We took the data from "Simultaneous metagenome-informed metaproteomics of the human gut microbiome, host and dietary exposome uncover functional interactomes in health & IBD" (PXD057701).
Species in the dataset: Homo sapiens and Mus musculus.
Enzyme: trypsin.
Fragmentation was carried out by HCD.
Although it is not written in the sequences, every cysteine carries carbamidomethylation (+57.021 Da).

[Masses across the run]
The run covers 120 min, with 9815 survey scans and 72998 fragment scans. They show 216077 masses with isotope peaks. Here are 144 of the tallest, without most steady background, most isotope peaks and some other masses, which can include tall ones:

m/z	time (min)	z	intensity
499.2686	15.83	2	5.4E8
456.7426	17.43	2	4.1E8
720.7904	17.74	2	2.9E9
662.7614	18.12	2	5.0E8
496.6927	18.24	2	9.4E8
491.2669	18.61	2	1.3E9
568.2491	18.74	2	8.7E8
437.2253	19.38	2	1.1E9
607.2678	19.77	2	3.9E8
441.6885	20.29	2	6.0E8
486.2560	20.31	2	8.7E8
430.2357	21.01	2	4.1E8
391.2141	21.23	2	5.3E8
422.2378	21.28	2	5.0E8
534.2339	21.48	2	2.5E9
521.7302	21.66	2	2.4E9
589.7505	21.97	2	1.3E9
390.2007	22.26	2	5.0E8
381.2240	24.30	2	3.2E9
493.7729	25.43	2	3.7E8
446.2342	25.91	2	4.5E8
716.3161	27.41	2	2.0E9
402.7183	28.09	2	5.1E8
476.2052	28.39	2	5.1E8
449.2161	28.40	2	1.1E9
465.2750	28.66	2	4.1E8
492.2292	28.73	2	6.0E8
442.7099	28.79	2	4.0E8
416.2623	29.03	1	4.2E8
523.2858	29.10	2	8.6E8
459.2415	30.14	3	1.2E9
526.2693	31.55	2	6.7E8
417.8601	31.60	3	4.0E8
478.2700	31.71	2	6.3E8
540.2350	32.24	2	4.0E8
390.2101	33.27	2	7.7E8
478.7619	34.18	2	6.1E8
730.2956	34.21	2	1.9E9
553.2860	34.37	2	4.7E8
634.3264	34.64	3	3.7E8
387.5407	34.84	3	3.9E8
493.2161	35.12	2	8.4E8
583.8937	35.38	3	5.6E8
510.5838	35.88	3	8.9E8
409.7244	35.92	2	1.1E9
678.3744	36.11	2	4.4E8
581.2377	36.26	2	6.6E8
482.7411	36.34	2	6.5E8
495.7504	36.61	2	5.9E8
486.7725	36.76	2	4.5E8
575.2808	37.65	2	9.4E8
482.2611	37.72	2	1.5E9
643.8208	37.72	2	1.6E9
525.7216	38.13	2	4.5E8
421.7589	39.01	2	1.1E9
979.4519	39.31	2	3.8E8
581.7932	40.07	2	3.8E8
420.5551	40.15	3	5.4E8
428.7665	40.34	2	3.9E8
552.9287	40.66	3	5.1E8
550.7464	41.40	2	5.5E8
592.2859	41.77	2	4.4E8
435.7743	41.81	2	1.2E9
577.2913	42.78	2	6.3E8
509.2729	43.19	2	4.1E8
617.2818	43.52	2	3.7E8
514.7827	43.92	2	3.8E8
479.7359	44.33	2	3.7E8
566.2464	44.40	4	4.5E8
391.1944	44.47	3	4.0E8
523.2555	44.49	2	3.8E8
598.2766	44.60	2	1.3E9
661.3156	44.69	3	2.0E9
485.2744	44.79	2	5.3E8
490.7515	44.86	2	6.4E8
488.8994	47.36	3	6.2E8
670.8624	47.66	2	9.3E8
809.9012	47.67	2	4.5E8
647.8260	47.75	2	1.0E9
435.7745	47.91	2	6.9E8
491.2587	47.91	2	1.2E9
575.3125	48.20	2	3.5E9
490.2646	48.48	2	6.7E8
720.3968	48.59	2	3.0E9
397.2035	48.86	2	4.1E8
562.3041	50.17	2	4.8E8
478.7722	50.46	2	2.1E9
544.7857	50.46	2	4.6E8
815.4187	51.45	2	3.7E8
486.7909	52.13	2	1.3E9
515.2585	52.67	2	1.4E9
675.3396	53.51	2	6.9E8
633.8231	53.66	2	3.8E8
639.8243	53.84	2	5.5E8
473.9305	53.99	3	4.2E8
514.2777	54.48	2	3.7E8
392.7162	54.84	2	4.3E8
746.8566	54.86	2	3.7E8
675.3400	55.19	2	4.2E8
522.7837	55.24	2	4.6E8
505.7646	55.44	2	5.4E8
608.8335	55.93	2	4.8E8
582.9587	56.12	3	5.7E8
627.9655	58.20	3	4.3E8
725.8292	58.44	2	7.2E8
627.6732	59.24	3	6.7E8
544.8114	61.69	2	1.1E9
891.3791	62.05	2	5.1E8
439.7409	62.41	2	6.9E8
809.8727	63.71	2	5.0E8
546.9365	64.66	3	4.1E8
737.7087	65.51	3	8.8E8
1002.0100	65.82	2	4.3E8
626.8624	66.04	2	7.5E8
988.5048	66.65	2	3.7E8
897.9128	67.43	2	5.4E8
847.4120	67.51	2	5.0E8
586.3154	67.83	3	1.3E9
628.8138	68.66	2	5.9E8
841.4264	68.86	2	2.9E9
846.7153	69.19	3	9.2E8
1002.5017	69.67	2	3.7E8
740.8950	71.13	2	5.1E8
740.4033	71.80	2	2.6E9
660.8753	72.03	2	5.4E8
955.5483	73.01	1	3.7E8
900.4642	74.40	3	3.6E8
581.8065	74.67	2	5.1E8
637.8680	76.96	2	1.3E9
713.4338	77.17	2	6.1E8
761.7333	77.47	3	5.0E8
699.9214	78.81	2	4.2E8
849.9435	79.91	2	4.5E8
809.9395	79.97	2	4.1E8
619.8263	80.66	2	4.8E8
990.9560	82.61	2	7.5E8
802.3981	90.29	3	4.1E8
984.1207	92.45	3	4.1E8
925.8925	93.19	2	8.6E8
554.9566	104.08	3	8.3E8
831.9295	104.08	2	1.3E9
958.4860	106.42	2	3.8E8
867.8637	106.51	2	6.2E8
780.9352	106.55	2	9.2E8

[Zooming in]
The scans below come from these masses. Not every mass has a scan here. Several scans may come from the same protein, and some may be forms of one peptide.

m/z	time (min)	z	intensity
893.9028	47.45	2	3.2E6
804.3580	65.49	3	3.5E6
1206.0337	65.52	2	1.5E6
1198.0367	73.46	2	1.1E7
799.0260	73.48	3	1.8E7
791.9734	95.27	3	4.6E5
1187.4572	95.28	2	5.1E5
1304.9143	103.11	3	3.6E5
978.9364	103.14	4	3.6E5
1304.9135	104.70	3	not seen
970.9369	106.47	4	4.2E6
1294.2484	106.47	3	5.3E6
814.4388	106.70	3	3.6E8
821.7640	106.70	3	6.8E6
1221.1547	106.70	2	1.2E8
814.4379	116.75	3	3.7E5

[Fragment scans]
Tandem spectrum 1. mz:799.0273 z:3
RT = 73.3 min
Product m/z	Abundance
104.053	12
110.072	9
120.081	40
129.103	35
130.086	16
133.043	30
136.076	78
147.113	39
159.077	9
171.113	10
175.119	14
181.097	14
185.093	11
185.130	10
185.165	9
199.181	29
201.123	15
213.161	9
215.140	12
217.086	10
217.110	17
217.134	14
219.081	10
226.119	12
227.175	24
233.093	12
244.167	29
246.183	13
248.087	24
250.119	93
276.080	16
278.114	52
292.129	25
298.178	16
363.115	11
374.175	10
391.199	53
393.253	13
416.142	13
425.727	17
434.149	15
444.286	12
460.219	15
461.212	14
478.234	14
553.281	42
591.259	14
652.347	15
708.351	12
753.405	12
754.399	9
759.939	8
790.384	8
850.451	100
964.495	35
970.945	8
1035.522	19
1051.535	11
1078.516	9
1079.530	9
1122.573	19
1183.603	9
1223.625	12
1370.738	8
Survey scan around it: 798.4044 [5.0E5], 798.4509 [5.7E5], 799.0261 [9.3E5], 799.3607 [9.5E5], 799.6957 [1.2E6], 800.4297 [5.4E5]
What each peak is: {"y1 +K": 147.113, "y2 +V": 246.183, "y3 +F": 393.253, "y4 +C": 553.281, "y5 +V": 652.347, "y6 +T": 753.405, "y7 +P": 850.451, "y7 2+": 425.727, "y8 +N": 964.495, "y9 +A": 1035.522, "y10 +S": 1122.573, "y11 +T": 1223.625, "b2 +NY": 278.114, "b3 +L": 391.199, "b4 +S": 478.234, "b6 +MV": 708.351, "y1-H2O": 129.103, "y1-NH3": 130.086, "b3-NH3": 374.175, "b4-H2O": 460.219, "b5-H2O": 591.259, "a2": 250.119, "SA internal": 159.077, "LS internal": 201.123, "SM internal": 219.081, "PTV internal": 298.178, "immonium M": 104.053, "immonium F": 120.081, "immonium C(cam)": 133.043, "immonium Y": 136.076}
Peptide matches:
1) NYLSMVGSCCTSANPTVCFVK | secure
Source protein: Vitamin D-binding protein (Gc, P21614, Mus musculus)

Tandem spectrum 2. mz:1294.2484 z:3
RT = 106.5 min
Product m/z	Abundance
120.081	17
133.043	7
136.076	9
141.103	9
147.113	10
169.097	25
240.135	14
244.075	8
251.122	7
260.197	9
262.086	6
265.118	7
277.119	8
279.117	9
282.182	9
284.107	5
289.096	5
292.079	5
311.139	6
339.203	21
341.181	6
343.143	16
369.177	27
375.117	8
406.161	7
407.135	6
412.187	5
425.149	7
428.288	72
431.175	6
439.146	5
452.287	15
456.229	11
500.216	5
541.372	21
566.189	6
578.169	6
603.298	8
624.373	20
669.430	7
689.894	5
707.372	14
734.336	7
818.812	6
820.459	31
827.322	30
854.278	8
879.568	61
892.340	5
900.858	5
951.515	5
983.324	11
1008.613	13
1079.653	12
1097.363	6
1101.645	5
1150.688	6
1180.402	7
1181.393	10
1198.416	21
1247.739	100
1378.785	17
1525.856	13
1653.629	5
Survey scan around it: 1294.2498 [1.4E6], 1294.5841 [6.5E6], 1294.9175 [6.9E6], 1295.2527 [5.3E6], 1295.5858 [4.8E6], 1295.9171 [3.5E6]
What each peak is: {"y1 +K": 147.113, "y2 +I": 260.197, "y4 +PA": 428.288, "y5 +L": 541.372, "y6 +Q": 669.430, "y8 +PL": 879.568, "y9 +E": 1008.613, "y10 +A": 1079.653, "y11 +A": 1150.688, "y12 +P": 1247.739, "y12 2+": 624.373, "y13 +M": 1378.785, "y13 2+": 689.894, "y14 +F": 1525.856, "b2 +FE": 277.119, "b3 +E": 406.161, "b4 +C": 566.189, "b6 +CQ": 854.278, "b7 +E": 983.324, "b8 +N": 1097.363, "b9 +T": 1198.416, "b13": 1653.629, "b9-H2O": 1180.402, "b9-NH3": 1181.393, "PA-CO internal": 141.103, "PA internal": 169.097, "PAA internal": 240.135, "CT-H2O internal": 244.075, "FM-CO internal": 251.122, "CT internal": 262.086, "TY internal": 265.118, "FM internal": 279.117, "LPA internal": 282.182, "CQ internal": 289.096, "MC internal": 292.079, "YF internal": 311.139, "PLQ internal": 339.203, "PMN internal": 343.143, "PAAE internal": 369.177, "TYF internal": 412.187, "CTY internal": 425.149, "FMC internal": 439.146, "PLQL internal": 452.287, "PMNI internal": 456.229, "ECCQ internal": 578.169, "PMNIF internal": 603.298, "PMNIFM internal": 734.336, "immonium F": 120.081, "immonium C(cam)": 133.043, "immonium Y": 136.076}
Peptide matches:
1) FEECCQENTPMNIFMCTYFMPAAEPLQLPAIK | secure
Source protein: Vitamin D-binding protein (Gc, P21614, Mus musculus)

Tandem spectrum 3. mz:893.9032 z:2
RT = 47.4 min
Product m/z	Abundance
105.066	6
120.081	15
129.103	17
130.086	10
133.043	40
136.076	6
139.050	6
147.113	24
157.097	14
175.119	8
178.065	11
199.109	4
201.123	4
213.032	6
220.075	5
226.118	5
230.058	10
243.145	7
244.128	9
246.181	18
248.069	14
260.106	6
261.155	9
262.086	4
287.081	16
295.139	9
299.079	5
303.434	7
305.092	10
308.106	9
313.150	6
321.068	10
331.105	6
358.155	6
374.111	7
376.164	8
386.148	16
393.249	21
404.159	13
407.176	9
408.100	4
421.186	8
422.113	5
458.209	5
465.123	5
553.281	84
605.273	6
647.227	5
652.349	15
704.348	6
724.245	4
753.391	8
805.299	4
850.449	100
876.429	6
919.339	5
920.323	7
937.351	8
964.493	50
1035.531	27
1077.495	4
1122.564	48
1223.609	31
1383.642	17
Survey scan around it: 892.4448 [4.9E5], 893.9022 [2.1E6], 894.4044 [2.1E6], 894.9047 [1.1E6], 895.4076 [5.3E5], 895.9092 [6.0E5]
Relative to scan 1, this peptide measures about 608.27 Da lighter. Shared peaks include scan 1's y4, y5, y6, y7, y8, y9, y10 and y11.
What each peak is: {"y1 +K": 147.113, "y2 +V": 246.181, "y3 +F": 393.249, "y4 +C": 553.281, "y5 +V": 652.349, "y6 +T": 753.391, "y7 +P": 850.449, "y8 +N": 964.493, "y9 +A": 1035.531, "y10 +S": 1122.564, "y11 +T": 1223.609, "y12 +C": 1383.642, "b2 +VG": 157.097, "b3 +S": 244.128, "b4 +C": 404.159, "b9": 937.351, "y1-NH3": 130.086, "b3-H2O": 226.118, "b4-H2O": 386.148, "b6-H2O": 647.227, "b8-H2O": 805.299, "b9-H2O": 919.339, "b9-NH3": 920.323, "a2": 129.103, "a4": 376.164, "PT internal": 199.109, "TV internal": 201.123, "SC-CO internal": 220.075, "SC-H2O internal": 230.058, "SC internal": 248.069, "VC internal": 260.106, "CT internal": 262.086, "GSC-H2O internal": 287.081, "NPT-H2O internal": 295.139, "GSC internal": 305.092, "CF internal": 308.106, "NPT internal": 313.150, "CC internal": 321.068, "VCF internal": 407.176, "SCC internal": 408.100, "CCT internal": 422.113, "PTVC internal": 458.209, "GSCC internal": 465.123, "PTVCF internal": 605.273, "PTVCFV internal": 704.348, "immonium F": 120.081, "immonium C(cam)": 133.043}
Peptide matches:
1) VGSCCTSANPTVCFVK | secure
Source protein: Vitamin D-binding protein (Gc, P21614, Mus musculus)

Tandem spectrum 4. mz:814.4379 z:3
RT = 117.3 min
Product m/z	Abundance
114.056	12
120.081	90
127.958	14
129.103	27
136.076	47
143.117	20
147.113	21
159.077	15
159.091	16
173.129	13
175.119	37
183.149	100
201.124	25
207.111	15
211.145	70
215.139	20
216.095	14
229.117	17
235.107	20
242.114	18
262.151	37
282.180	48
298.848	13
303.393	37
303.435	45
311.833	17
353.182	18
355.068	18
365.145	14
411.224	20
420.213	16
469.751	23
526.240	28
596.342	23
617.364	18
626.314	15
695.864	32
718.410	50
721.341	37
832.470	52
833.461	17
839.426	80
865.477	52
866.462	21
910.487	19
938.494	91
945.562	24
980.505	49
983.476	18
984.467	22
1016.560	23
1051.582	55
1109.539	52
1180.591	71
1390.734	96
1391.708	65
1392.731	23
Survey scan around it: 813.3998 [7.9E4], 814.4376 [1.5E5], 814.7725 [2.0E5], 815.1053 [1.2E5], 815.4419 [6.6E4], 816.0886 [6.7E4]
What each peak is: {"y1 +R": 175.119, "y2 +S": 262.151, "y5 +EIL": 617.364, "y6 +T": 718.410, "y7 +F": 865.477, "y8 +D": 980.505, "y9 +E": 1109.539, "y10 +A": 1180.591, "y12 +PL": 1390.734, "y12 2+": 695.864, "b6": 596.342, "b8 +EN": 839.426, "b9 +V": 938.494, "b10 +L": 1051.582, "LS-CO internal": 173.129, "LP-CO internal": 183.149, "LS internal": 201.124, "LP internal": 211.145, "PLA internal": 282.180, "PLAE internal": 411.224, "PTANLE internal": 626.314, "immonium F": 120.081}
Peptide matches:
1) VPTANLENVLPLAEDFTEILSR | secure
Source protein: Vitamin D-binding protein (Gc, P21614, Mus musculus)

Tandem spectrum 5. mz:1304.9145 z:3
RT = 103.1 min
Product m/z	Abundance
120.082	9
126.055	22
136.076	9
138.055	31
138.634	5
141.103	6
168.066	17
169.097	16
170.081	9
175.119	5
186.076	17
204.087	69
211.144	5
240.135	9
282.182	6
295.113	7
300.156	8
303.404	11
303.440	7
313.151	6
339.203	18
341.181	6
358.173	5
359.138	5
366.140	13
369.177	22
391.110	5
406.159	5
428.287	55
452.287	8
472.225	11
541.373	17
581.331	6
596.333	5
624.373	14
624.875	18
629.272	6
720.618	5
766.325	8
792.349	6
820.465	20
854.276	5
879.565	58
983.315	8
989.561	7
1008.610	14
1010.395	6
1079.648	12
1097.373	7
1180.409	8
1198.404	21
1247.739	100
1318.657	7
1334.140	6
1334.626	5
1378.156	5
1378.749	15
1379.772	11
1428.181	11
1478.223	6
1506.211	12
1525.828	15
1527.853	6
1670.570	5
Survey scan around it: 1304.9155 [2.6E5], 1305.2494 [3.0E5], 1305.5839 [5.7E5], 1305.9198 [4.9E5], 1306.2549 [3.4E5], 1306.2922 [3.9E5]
Relative to scan 2, this peptide measures about 32.00 Da heavier. Shared peaks include scan 2's y4, y5, y8, y9, y10, y12, y12 2+ and y14.
What each peak is: {"y4": 428.287, "y5 +L": 541.373, "y8 +PLQ": 879.565, "y9 +E": 1008.610, "y10 +A": 1079.648, "y12 +PA": 1247.739, "y12 2+": 624.373, "y13 +M": 1378.749, "y14 +F": 1525.828, "b3 +FEE": 406.159, "b6 +CCQ": 854.276, "b7 +E": 983.315, "b8 +N": 1097.373, "b9 +T": 1198.404, "b9-H2O": 1180.409, "PA-CO internal": 141.103, "PA internal": 169.097, "PL internal": 211.144, "PAA internal": 240.135, "LPA internal": 282.182, "FM(+15.99) internal": 295.113, "NTP internal": 313.151, "PLQ internal": 339.203, "PM(+15.99)N internal": 359.138, "PAAE internal": 369.177, "PLQL internal": 452.287, "PM(+15.99)NI internal": 472.225, "PM(+15.99)NIFM(+15.99) internal": 766.325, "immonium F": 120.082, "immonium Y": 136.076, "y12 2+ iso1": 624.875}
Peptide matches:
1) FEECCQENTPM(+15.99)NIFM(+15.99)CTYFMPAAEPLQLPAIK | favoured
2) FEECCQENTPMNIFM(+15.99)CTYFM(+15.99)PAAEPLQLPAIK | outside chance
3) FEECCQENTPM(+15.99)NIFMCTYFM(+15.99)PAAEPLQLPAIK | outside chance
Positional isomers that this scan does not fully resolve.
Source protein: Vitamin D-binding protein (Gc, P21614, Mus musculus)

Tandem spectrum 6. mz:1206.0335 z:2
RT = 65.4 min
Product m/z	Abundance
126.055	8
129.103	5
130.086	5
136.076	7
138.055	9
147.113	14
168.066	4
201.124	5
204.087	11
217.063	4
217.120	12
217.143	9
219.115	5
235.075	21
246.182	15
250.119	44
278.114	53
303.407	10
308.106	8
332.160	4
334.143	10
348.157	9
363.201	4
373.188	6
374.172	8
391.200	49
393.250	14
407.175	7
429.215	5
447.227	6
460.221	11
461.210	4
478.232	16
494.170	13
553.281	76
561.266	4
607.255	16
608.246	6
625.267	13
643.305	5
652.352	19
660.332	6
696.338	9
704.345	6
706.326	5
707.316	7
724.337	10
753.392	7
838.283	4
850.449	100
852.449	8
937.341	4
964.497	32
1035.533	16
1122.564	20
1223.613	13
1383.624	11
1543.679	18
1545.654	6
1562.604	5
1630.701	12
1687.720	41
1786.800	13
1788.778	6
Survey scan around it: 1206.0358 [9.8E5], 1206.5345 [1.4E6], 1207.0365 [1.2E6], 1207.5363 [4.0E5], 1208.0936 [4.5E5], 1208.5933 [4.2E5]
Relative to scan 1, the neutral mass is about 15.99 Da heavier. Shared peaks include that scan's y4, y5, y6, y7, y8, y9, y10 and y11. Moved by the same mass: scan 1's b6 to 724.337.
What each peak is: {"y1 +K": 147.113, "y2 +V": 246.182, "y3 +F": 393.250, "y4 +C": 553.281, "y5 +V": 652.352, "y6 +T": 753.392, "y7 +P": 850.449, "y8 +N": 964.497, "y9 +A": 1035.533, "y10 +S": 1122.564, "y11 +T": 1223.613, "y13 +CC": 1543.679, "y14 +S": 1630.701, "y15 +G": 1687.720, "y16 +V": 1786.800, "b2 +NY": 278.114, "b3 +L": 391.200, "b4 +S": 478.232, "b5 +M(+15.99)": 625.267, "b6 +V": 724.337, "y1-H2O": 129.103, "y1-NH3": 130.086, "b3-H2O": 373.188, "b3-NH3": 374.172, "b4-H2O": 460.221, "b4-NH3": 461.210, "b5-CH4SO": 561.266, "b5-H2O": 607.255, "b5-NH3": 608.246, "b6-H2O": 706.326, "b6-NH3": 707.316, "a2": 250.119, "a3": 363.201, "a6": 696.338, "LS internal": 201.124, "SM(+15.99)-H2O internal": 217.063, "SM(+15.99) internal": 235.075, "CF internal": 308.106, "SM(+15.99)V internal": 334.143, "LSM(+15.99) internal": 348.157, "VCF internal": 407.175, "LSM(+15.99)V internal": 447.227, "PTVCFV internal": 704.345, "immonium Y": 136.076}
Peptide matches:
1) NYLSM(+15.99)VGSCCTSANPTVCFVK | secure
Source protein: Vitamin D-binding protein (Gc, P21614, Mus musculus)

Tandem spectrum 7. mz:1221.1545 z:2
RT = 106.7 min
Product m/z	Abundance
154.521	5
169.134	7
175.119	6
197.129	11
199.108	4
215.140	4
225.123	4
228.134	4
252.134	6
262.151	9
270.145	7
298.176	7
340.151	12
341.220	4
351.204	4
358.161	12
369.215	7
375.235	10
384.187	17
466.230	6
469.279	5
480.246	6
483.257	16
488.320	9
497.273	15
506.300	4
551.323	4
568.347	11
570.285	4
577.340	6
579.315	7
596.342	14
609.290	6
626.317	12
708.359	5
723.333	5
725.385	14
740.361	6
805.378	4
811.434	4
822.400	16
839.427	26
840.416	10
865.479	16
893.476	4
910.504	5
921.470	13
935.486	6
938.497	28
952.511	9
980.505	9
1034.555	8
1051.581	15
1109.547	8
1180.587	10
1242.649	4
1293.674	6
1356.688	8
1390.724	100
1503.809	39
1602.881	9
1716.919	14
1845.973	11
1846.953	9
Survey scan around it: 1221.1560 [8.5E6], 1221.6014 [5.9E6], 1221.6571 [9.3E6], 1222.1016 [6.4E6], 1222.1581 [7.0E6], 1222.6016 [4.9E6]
The same neutral mass as scan 4, in a different charge state, but 11 min earlier. The peaks in common include that scan's b10, y1, y2, y7, y8, y9, y10 and y12.
What each peak is: {"y1 +R": 175.119, "y2 +S": 262.151, "y3 +L": 375.235, "y4 +I": 488.320, "y7 +FTE": 865.479, "y8 +D": 980.505, "y9 +E": 1109.547, "y10 +A": 1180.587, "y11 +L": 1293.674, "y12 +P": 1390.724, "y13 +L": 1503.809, "y14 +V": 1602.881, "y15 +N": 1716.919, "y16 +E": 1845.973, "b2 +VP": 197.129, "b3 +T": 298.176, "b4 +A": 369.215, "b5 +N": 483.257, "b6 +L": 596.342, "b7 +E": 725.385, "b8 +N": 839.427, "b9 +V": 938.497, "b10 +L": 1051.581, "b4-H2O": 351.204, "b5-NH3": 466.230, "b6-NH3": 579.315, "b7-NH3": 708.359, "b8-NH3": 822.400, "b9-NH3": 921.470, "b10-NH3": 1034.555, "a2": 169.134, "a4": 341.220, "a6": 568.347, "a8": 811.434, "a9": 910.504, "PT internal": 199.108, "NL internal": 228.134, "PTA-H2O internal": 252.134, "PTA internal": 270.145, "PTAN internal": 384.187, "PTANL internal": 497.273, "PTANLE internal": 626.317}
Peptide matches:
1) VPTANLENVLPLAEDFTEILSR | secure
Source protein: Vitamin D-binding protein (Gc, P21614, Mus musculus)
Looks chimeric with: ELDINSDNAINFEEFLAM(+15.99)VIK, charge 2, m/z 1221.10; its peaks: b3 358.161, y4 506.300, y5 577.340, y10 1242.649, y11 1356.688

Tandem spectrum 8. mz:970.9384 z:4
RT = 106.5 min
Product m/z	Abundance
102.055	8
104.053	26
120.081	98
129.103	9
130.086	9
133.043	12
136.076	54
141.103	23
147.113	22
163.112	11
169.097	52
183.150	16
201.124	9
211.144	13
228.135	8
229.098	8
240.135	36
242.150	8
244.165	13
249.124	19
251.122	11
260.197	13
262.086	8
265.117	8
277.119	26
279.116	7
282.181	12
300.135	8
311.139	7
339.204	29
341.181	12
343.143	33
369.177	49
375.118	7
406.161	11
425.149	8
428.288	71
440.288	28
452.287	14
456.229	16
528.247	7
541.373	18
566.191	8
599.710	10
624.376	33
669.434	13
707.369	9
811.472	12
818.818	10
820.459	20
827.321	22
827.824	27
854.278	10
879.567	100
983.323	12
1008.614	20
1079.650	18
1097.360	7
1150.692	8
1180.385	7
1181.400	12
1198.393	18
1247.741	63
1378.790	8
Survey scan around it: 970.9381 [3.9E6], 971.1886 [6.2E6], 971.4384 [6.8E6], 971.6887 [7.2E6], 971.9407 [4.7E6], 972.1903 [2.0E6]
Same neutral mass as scan 2, in a different charge state and at about the same time. Recurring here: scan 2's y6, y8, y9, y10, y11, y12, y12 2+ and y13.
What each peak is: {"y1 +K": 147.113, "y2 +I": 260.197, "y4 +PA": 428.288, "y5 +L": 541.373, "y6 +Q": 669.434, "y8 +PL": 879.567, "y8 2+": 440.288, "y9 +E": 1008.614, "y10 +A": 1079.650, "y11 +A": 1150.692, "y12 +P": 1247.741, "y12 2+": 624.376, "y13 +M": 1378.790, "b2 +FE": 277.119, "b3 +E": 406.161, "b4 +C": 566.191, "b6 +CQ": 854.278, "b7 +E": 983.323, "b8 +N": 1097.360, "y1-H2O": 129.103, "y1-NH3": 130.086, "b9-NH3": 1181.400, "a2": 249.124, "PA-CO internal": 141.103, "PA internal": 169.097, "PL-CO internal": 183.150, "PL internal": 211.144, "NI internal": 228.135, "PAA internal": 240.135, "LQ internal": 242.150, "FM-CO internal": 251.122, "CT internal": 262.086, "TY internal": 265.117, "FM internal": 279.116, "LPA internal": 282.181, "YF internal": 311.139, "PLQ internal": 339.204, "PMN internal": 343.143, "PAAE internal": 369.177, "CTY internal": 425.149, "PLQL internal": 452.287, "PMNI internal": 456.229, "immonium E": 102.055, "immonium M": 104.053, "immonium F": 120.081, "immonium C(cam)": 133.043, "immonium Y": 136.076}
Peptide matches:
1) FEECCQENTPMNIFMCTYFMPAAEPLQLPAIK | secure
Source protein: Vitamin D-binding protein (Gc, P21614, Mus musculus)

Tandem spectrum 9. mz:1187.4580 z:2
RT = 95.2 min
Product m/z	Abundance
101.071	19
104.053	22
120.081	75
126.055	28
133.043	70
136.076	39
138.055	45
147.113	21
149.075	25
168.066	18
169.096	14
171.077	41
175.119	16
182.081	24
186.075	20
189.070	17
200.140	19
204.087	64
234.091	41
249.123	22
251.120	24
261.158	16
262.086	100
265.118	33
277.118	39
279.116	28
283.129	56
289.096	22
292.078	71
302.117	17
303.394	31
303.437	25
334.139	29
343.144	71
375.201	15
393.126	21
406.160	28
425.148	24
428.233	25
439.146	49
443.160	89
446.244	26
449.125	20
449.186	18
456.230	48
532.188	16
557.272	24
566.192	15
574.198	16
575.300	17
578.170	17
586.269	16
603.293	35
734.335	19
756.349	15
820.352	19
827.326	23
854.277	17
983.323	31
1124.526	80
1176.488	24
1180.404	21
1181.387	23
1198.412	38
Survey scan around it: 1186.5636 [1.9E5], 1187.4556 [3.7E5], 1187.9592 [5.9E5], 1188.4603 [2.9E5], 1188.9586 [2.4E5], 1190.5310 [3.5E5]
Against scan 2, the neutral mass is about 1506.82 Da lighter. The peaks in common include that scan's b2, b3, b4, b6, b7 and b9.
What each peak is: {"y1 +Y": 182.081, "y2 +T": 283.129, "y3 +C": 443.160, "y4 +M": 574.198, "y9": 1176.488, "b2 +FE": 277.118, "b3 +E": 406.160, "b4 +C": 566.192, "b6 +CQ": 854.277, "b7 +E": 983.323, "b9 +NT": 1198.412, "y2-H2O": 265.118, "y3-H2O": 425.148, "b9-H2O": 1180.404, "b9-NH3": 1181.387, "a2": 249.123, "PMN internal": 343.144, "NIF internal": 375.201, "MCT internal": 393.126, "FMC internal": 439.146, "CCQ internal": 449.125, "PMNI internal": 456.230, "ECCQ internal": 578.170, "PMNIF internal": 603.293, "PMNIFM internal": 734.335, "immonium Q": 101.071, "immonium M": 104.053, "immonium F": 120.081, "immonium C(cam)": 133.043, "immonium Y": 136.076}
Peptide matches:
1) FEECCQENTPMNIFMCTY | secure
Source protein: Vitamin D-binding protein (Gc, P21614, Mus musculus)

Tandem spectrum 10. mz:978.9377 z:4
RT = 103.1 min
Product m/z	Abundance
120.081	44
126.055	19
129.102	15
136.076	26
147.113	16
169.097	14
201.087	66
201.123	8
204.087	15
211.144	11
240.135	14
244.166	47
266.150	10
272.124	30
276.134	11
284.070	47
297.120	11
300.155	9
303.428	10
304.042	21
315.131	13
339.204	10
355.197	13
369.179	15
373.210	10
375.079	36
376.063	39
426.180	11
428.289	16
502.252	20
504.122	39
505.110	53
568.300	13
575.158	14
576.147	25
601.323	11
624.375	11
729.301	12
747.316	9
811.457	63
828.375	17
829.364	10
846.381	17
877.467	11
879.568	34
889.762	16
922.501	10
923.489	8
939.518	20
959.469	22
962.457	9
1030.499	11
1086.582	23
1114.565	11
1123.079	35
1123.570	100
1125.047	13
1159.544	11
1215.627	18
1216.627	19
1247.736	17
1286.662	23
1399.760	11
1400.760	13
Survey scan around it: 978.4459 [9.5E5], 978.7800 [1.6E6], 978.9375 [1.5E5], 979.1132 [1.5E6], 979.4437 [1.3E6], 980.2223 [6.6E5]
What each peak is: {"y1 +K": 147.113, "y4 +PAI": 428.289, "y8": 879.568, "y12": 1247.736, "y12 2+": 624.375, "y1-H2O": 129.102, "immonium F": 120.081, "immonium Y": 136.076}
Peptide matches:
1) FEECCQENTPM(+15.99)NIFMCTYFM(+15.99)PAAEPLQLPAIK | outside chance
2) FEECCQENTPMNIFM(+15.99)CTYFM(+15.99)PAAEPLQLPAIK | outside chance
3) FEECCQENTPM(+15.99)NIFM(+15.99)CTYFMPAAEPLQLPAIK | outside chance
Positional isomers that this scan does not fully resolve.
Source protein: Vitamin D-binding protein (Gc, P21614, Mus musculus), if the peptide is right

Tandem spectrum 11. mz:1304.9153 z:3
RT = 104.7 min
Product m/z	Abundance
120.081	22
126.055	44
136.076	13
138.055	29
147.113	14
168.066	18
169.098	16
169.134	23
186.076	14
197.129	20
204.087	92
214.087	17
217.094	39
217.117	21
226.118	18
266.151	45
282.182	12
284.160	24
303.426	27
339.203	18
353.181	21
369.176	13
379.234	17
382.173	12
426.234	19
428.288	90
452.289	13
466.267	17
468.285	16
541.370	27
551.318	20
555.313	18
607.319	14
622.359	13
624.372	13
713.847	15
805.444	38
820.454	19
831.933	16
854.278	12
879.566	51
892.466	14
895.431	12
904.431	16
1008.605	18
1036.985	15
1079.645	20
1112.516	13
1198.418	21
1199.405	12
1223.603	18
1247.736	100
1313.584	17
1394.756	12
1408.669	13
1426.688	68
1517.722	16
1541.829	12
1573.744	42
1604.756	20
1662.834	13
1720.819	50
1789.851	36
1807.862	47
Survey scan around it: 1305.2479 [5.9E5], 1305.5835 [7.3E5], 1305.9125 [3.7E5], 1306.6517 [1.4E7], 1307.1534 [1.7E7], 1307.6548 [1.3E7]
Relative to scan 8, the neutral mass is about 32.00 Da heavier. Shared peaks include that scan's y1, y4, y5, y8, y9, y10, y12 and y12 2+.
What each peak is: {"y1 +K": 147.113, "y4 +PAI": 428.288, "y5 +L": 541.370, "y8 +PLQ": 879.566, "y9 +E": 1008.605, "y10 +A": 1079.645, "y12 +PA": 1247.736, "y12 2+": 624.372, "y13 +M(+15.99)": 1394.756, "y14 +F": 1541.829, "y24 2+": 1408.669, "b6": 854.278, "b9 +ENT": 1198.418, "LPA internal": 282.182, "PLQ internal": 339.203, "PAAE internal": 369.176, "PLQL internal": 452.289, "immonium F": 120.081, "immonium Y": 136.076}
Peptide matches:
1) FEECCQENTPMNIFM(+15.99)CTYFM(+15.99)PAAEPLQLPAIK | uncertain
2) FEECCQENTPM(+15.99)NIFMCTYFM(+15.99)PAAEPLQLPAIK | outside chance
Positional isomers that this scan does not fully resolve.
Source protein: Vitamin D-binding protein (Gc, P21614, Mus musculus)

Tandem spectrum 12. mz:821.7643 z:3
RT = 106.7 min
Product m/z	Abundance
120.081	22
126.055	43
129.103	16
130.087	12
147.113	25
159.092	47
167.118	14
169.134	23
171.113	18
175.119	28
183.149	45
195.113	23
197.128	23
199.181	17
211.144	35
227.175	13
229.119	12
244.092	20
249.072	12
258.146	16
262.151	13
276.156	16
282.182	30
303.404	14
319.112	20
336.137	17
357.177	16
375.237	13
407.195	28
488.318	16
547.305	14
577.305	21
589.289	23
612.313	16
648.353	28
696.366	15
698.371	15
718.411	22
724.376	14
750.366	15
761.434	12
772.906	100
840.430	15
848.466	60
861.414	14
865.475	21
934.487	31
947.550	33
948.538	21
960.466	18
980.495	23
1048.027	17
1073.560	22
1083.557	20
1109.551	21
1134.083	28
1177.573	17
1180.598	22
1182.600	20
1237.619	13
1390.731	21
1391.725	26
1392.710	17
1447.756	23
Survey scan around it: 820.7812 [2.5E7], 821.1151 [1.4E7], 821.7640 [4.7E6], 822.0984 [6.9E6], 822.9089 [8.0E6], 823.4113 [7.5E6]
Against scan 7, this peptide measures about 21.98 Da heavier. Shared peaks include scan 7's y2, y3, y4, y7, y8, y9, y10 and y12. Moved by the same mass: that scan's b8 to 861.414, b9 to 960.466, b10 to 1073.560.
What each peak is: {"y1 +R": 175.119, "y2 +S": 262.151, "y3 +L": 375.237, "y4 +I": 488.318, "y6 +TE": 718.411, "y7 +F": 865.475, "y8 +D": 980.495, "y9 +E": 1109.551, "y10 +A": 1180.598, "y12 +PL": 1390.731, "y16 2+": 934.487, "y18 2+ +NL": 1048.027, "y19 2+ +A": 1083.557, "y20 2+ +T": 1134.083, "y21 2+ +P": 1182.600, "b2 +VP": 197.128, "b8": 861.414, "b9 +V": 960.466, "b10 +L": 1073.560, "y7-NH3": 848.466, "a2": 169.134, "PLA internal": 282.182, "immonium F": 120.081, "y12 iso1": 1391.725}
Peptide matches:
1) VPTANLENVLPLAEDFTEILSR + a sodium ion in place of a proton (+21.982 Da) (site open) | probable
Source protein: Vitamin D-binding protein (Gc, P21614, Mus musculus)

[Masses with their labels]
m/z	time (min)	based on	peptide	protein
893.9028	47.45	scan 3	VGSCCTSANPTVCFVK	Gc
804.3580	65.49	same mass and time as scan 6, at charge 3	NYLSM(+15.99)VGSCCTSANPTVCFVK	Gc
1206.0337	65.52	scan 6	NYLSM(+15.99)VGSCCTSANPTVCFVK	Gc
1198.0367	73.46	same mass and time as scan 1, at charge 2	NYLSMVGSCCTSANPTVCFVK	Gc
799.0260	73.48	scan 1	NYLSMVGSCCTSANPTVCFVK	Gc
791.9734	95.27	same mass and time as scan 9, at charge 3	FEECCQENTPMNIFMCTY	Gc
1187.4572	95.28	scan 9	FEECCQENTPMNIFMCTY	Gc
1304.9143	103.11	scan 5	FEECCQENTPM(+15.99)NIFM(+15.99)CTYFMPAAEPLQLPAIK (site uncertain)	Gc
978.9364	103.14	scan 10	FEECCQENTPM(+15.99)NIFMCTYFM(+15.99)PAAEPLQLPAIK (only a guess)	Gc, if the peptide is right
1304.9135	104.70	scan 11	FEECCQENTPMNIFM(+15.99)CTYFM(+15.99)PAAEPLQLPAIK (site uncertain)	Gc
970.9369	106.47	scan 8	FEECCQENTPMNIFMCTYFMPAAEPLQLPAIK	Gc
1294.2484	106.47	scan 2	FEECCQENTPMNIFMCTYFMPAAEPLQLPAIK	Gc
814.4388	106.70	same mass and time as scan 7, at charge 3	VPTANLENVLPLAEDFTEILSR	Gc
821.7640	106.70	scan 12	VPTANLENVLPLAEDFTEILSR with a sodium ion in place of a proton (+21.982 Da); the site is not settled	Gc
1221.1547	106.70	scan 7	VPTANLENVLPLAEDFTEILSR	Gc
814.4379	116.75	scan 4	VPTANLENVLPLAEDFTEILSR	Gc

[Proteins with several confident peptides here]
- Scans 1, 2, 3, 4, 5, 6, 7, 8, 9, 11 and 12: 5 peptides of Vitamin D-binding protein (Gc, P21614, Mus musculus). These scans cover residues 181-201, 243-264 and 296-327 of its 476 residues. Scan 10 may belong here too.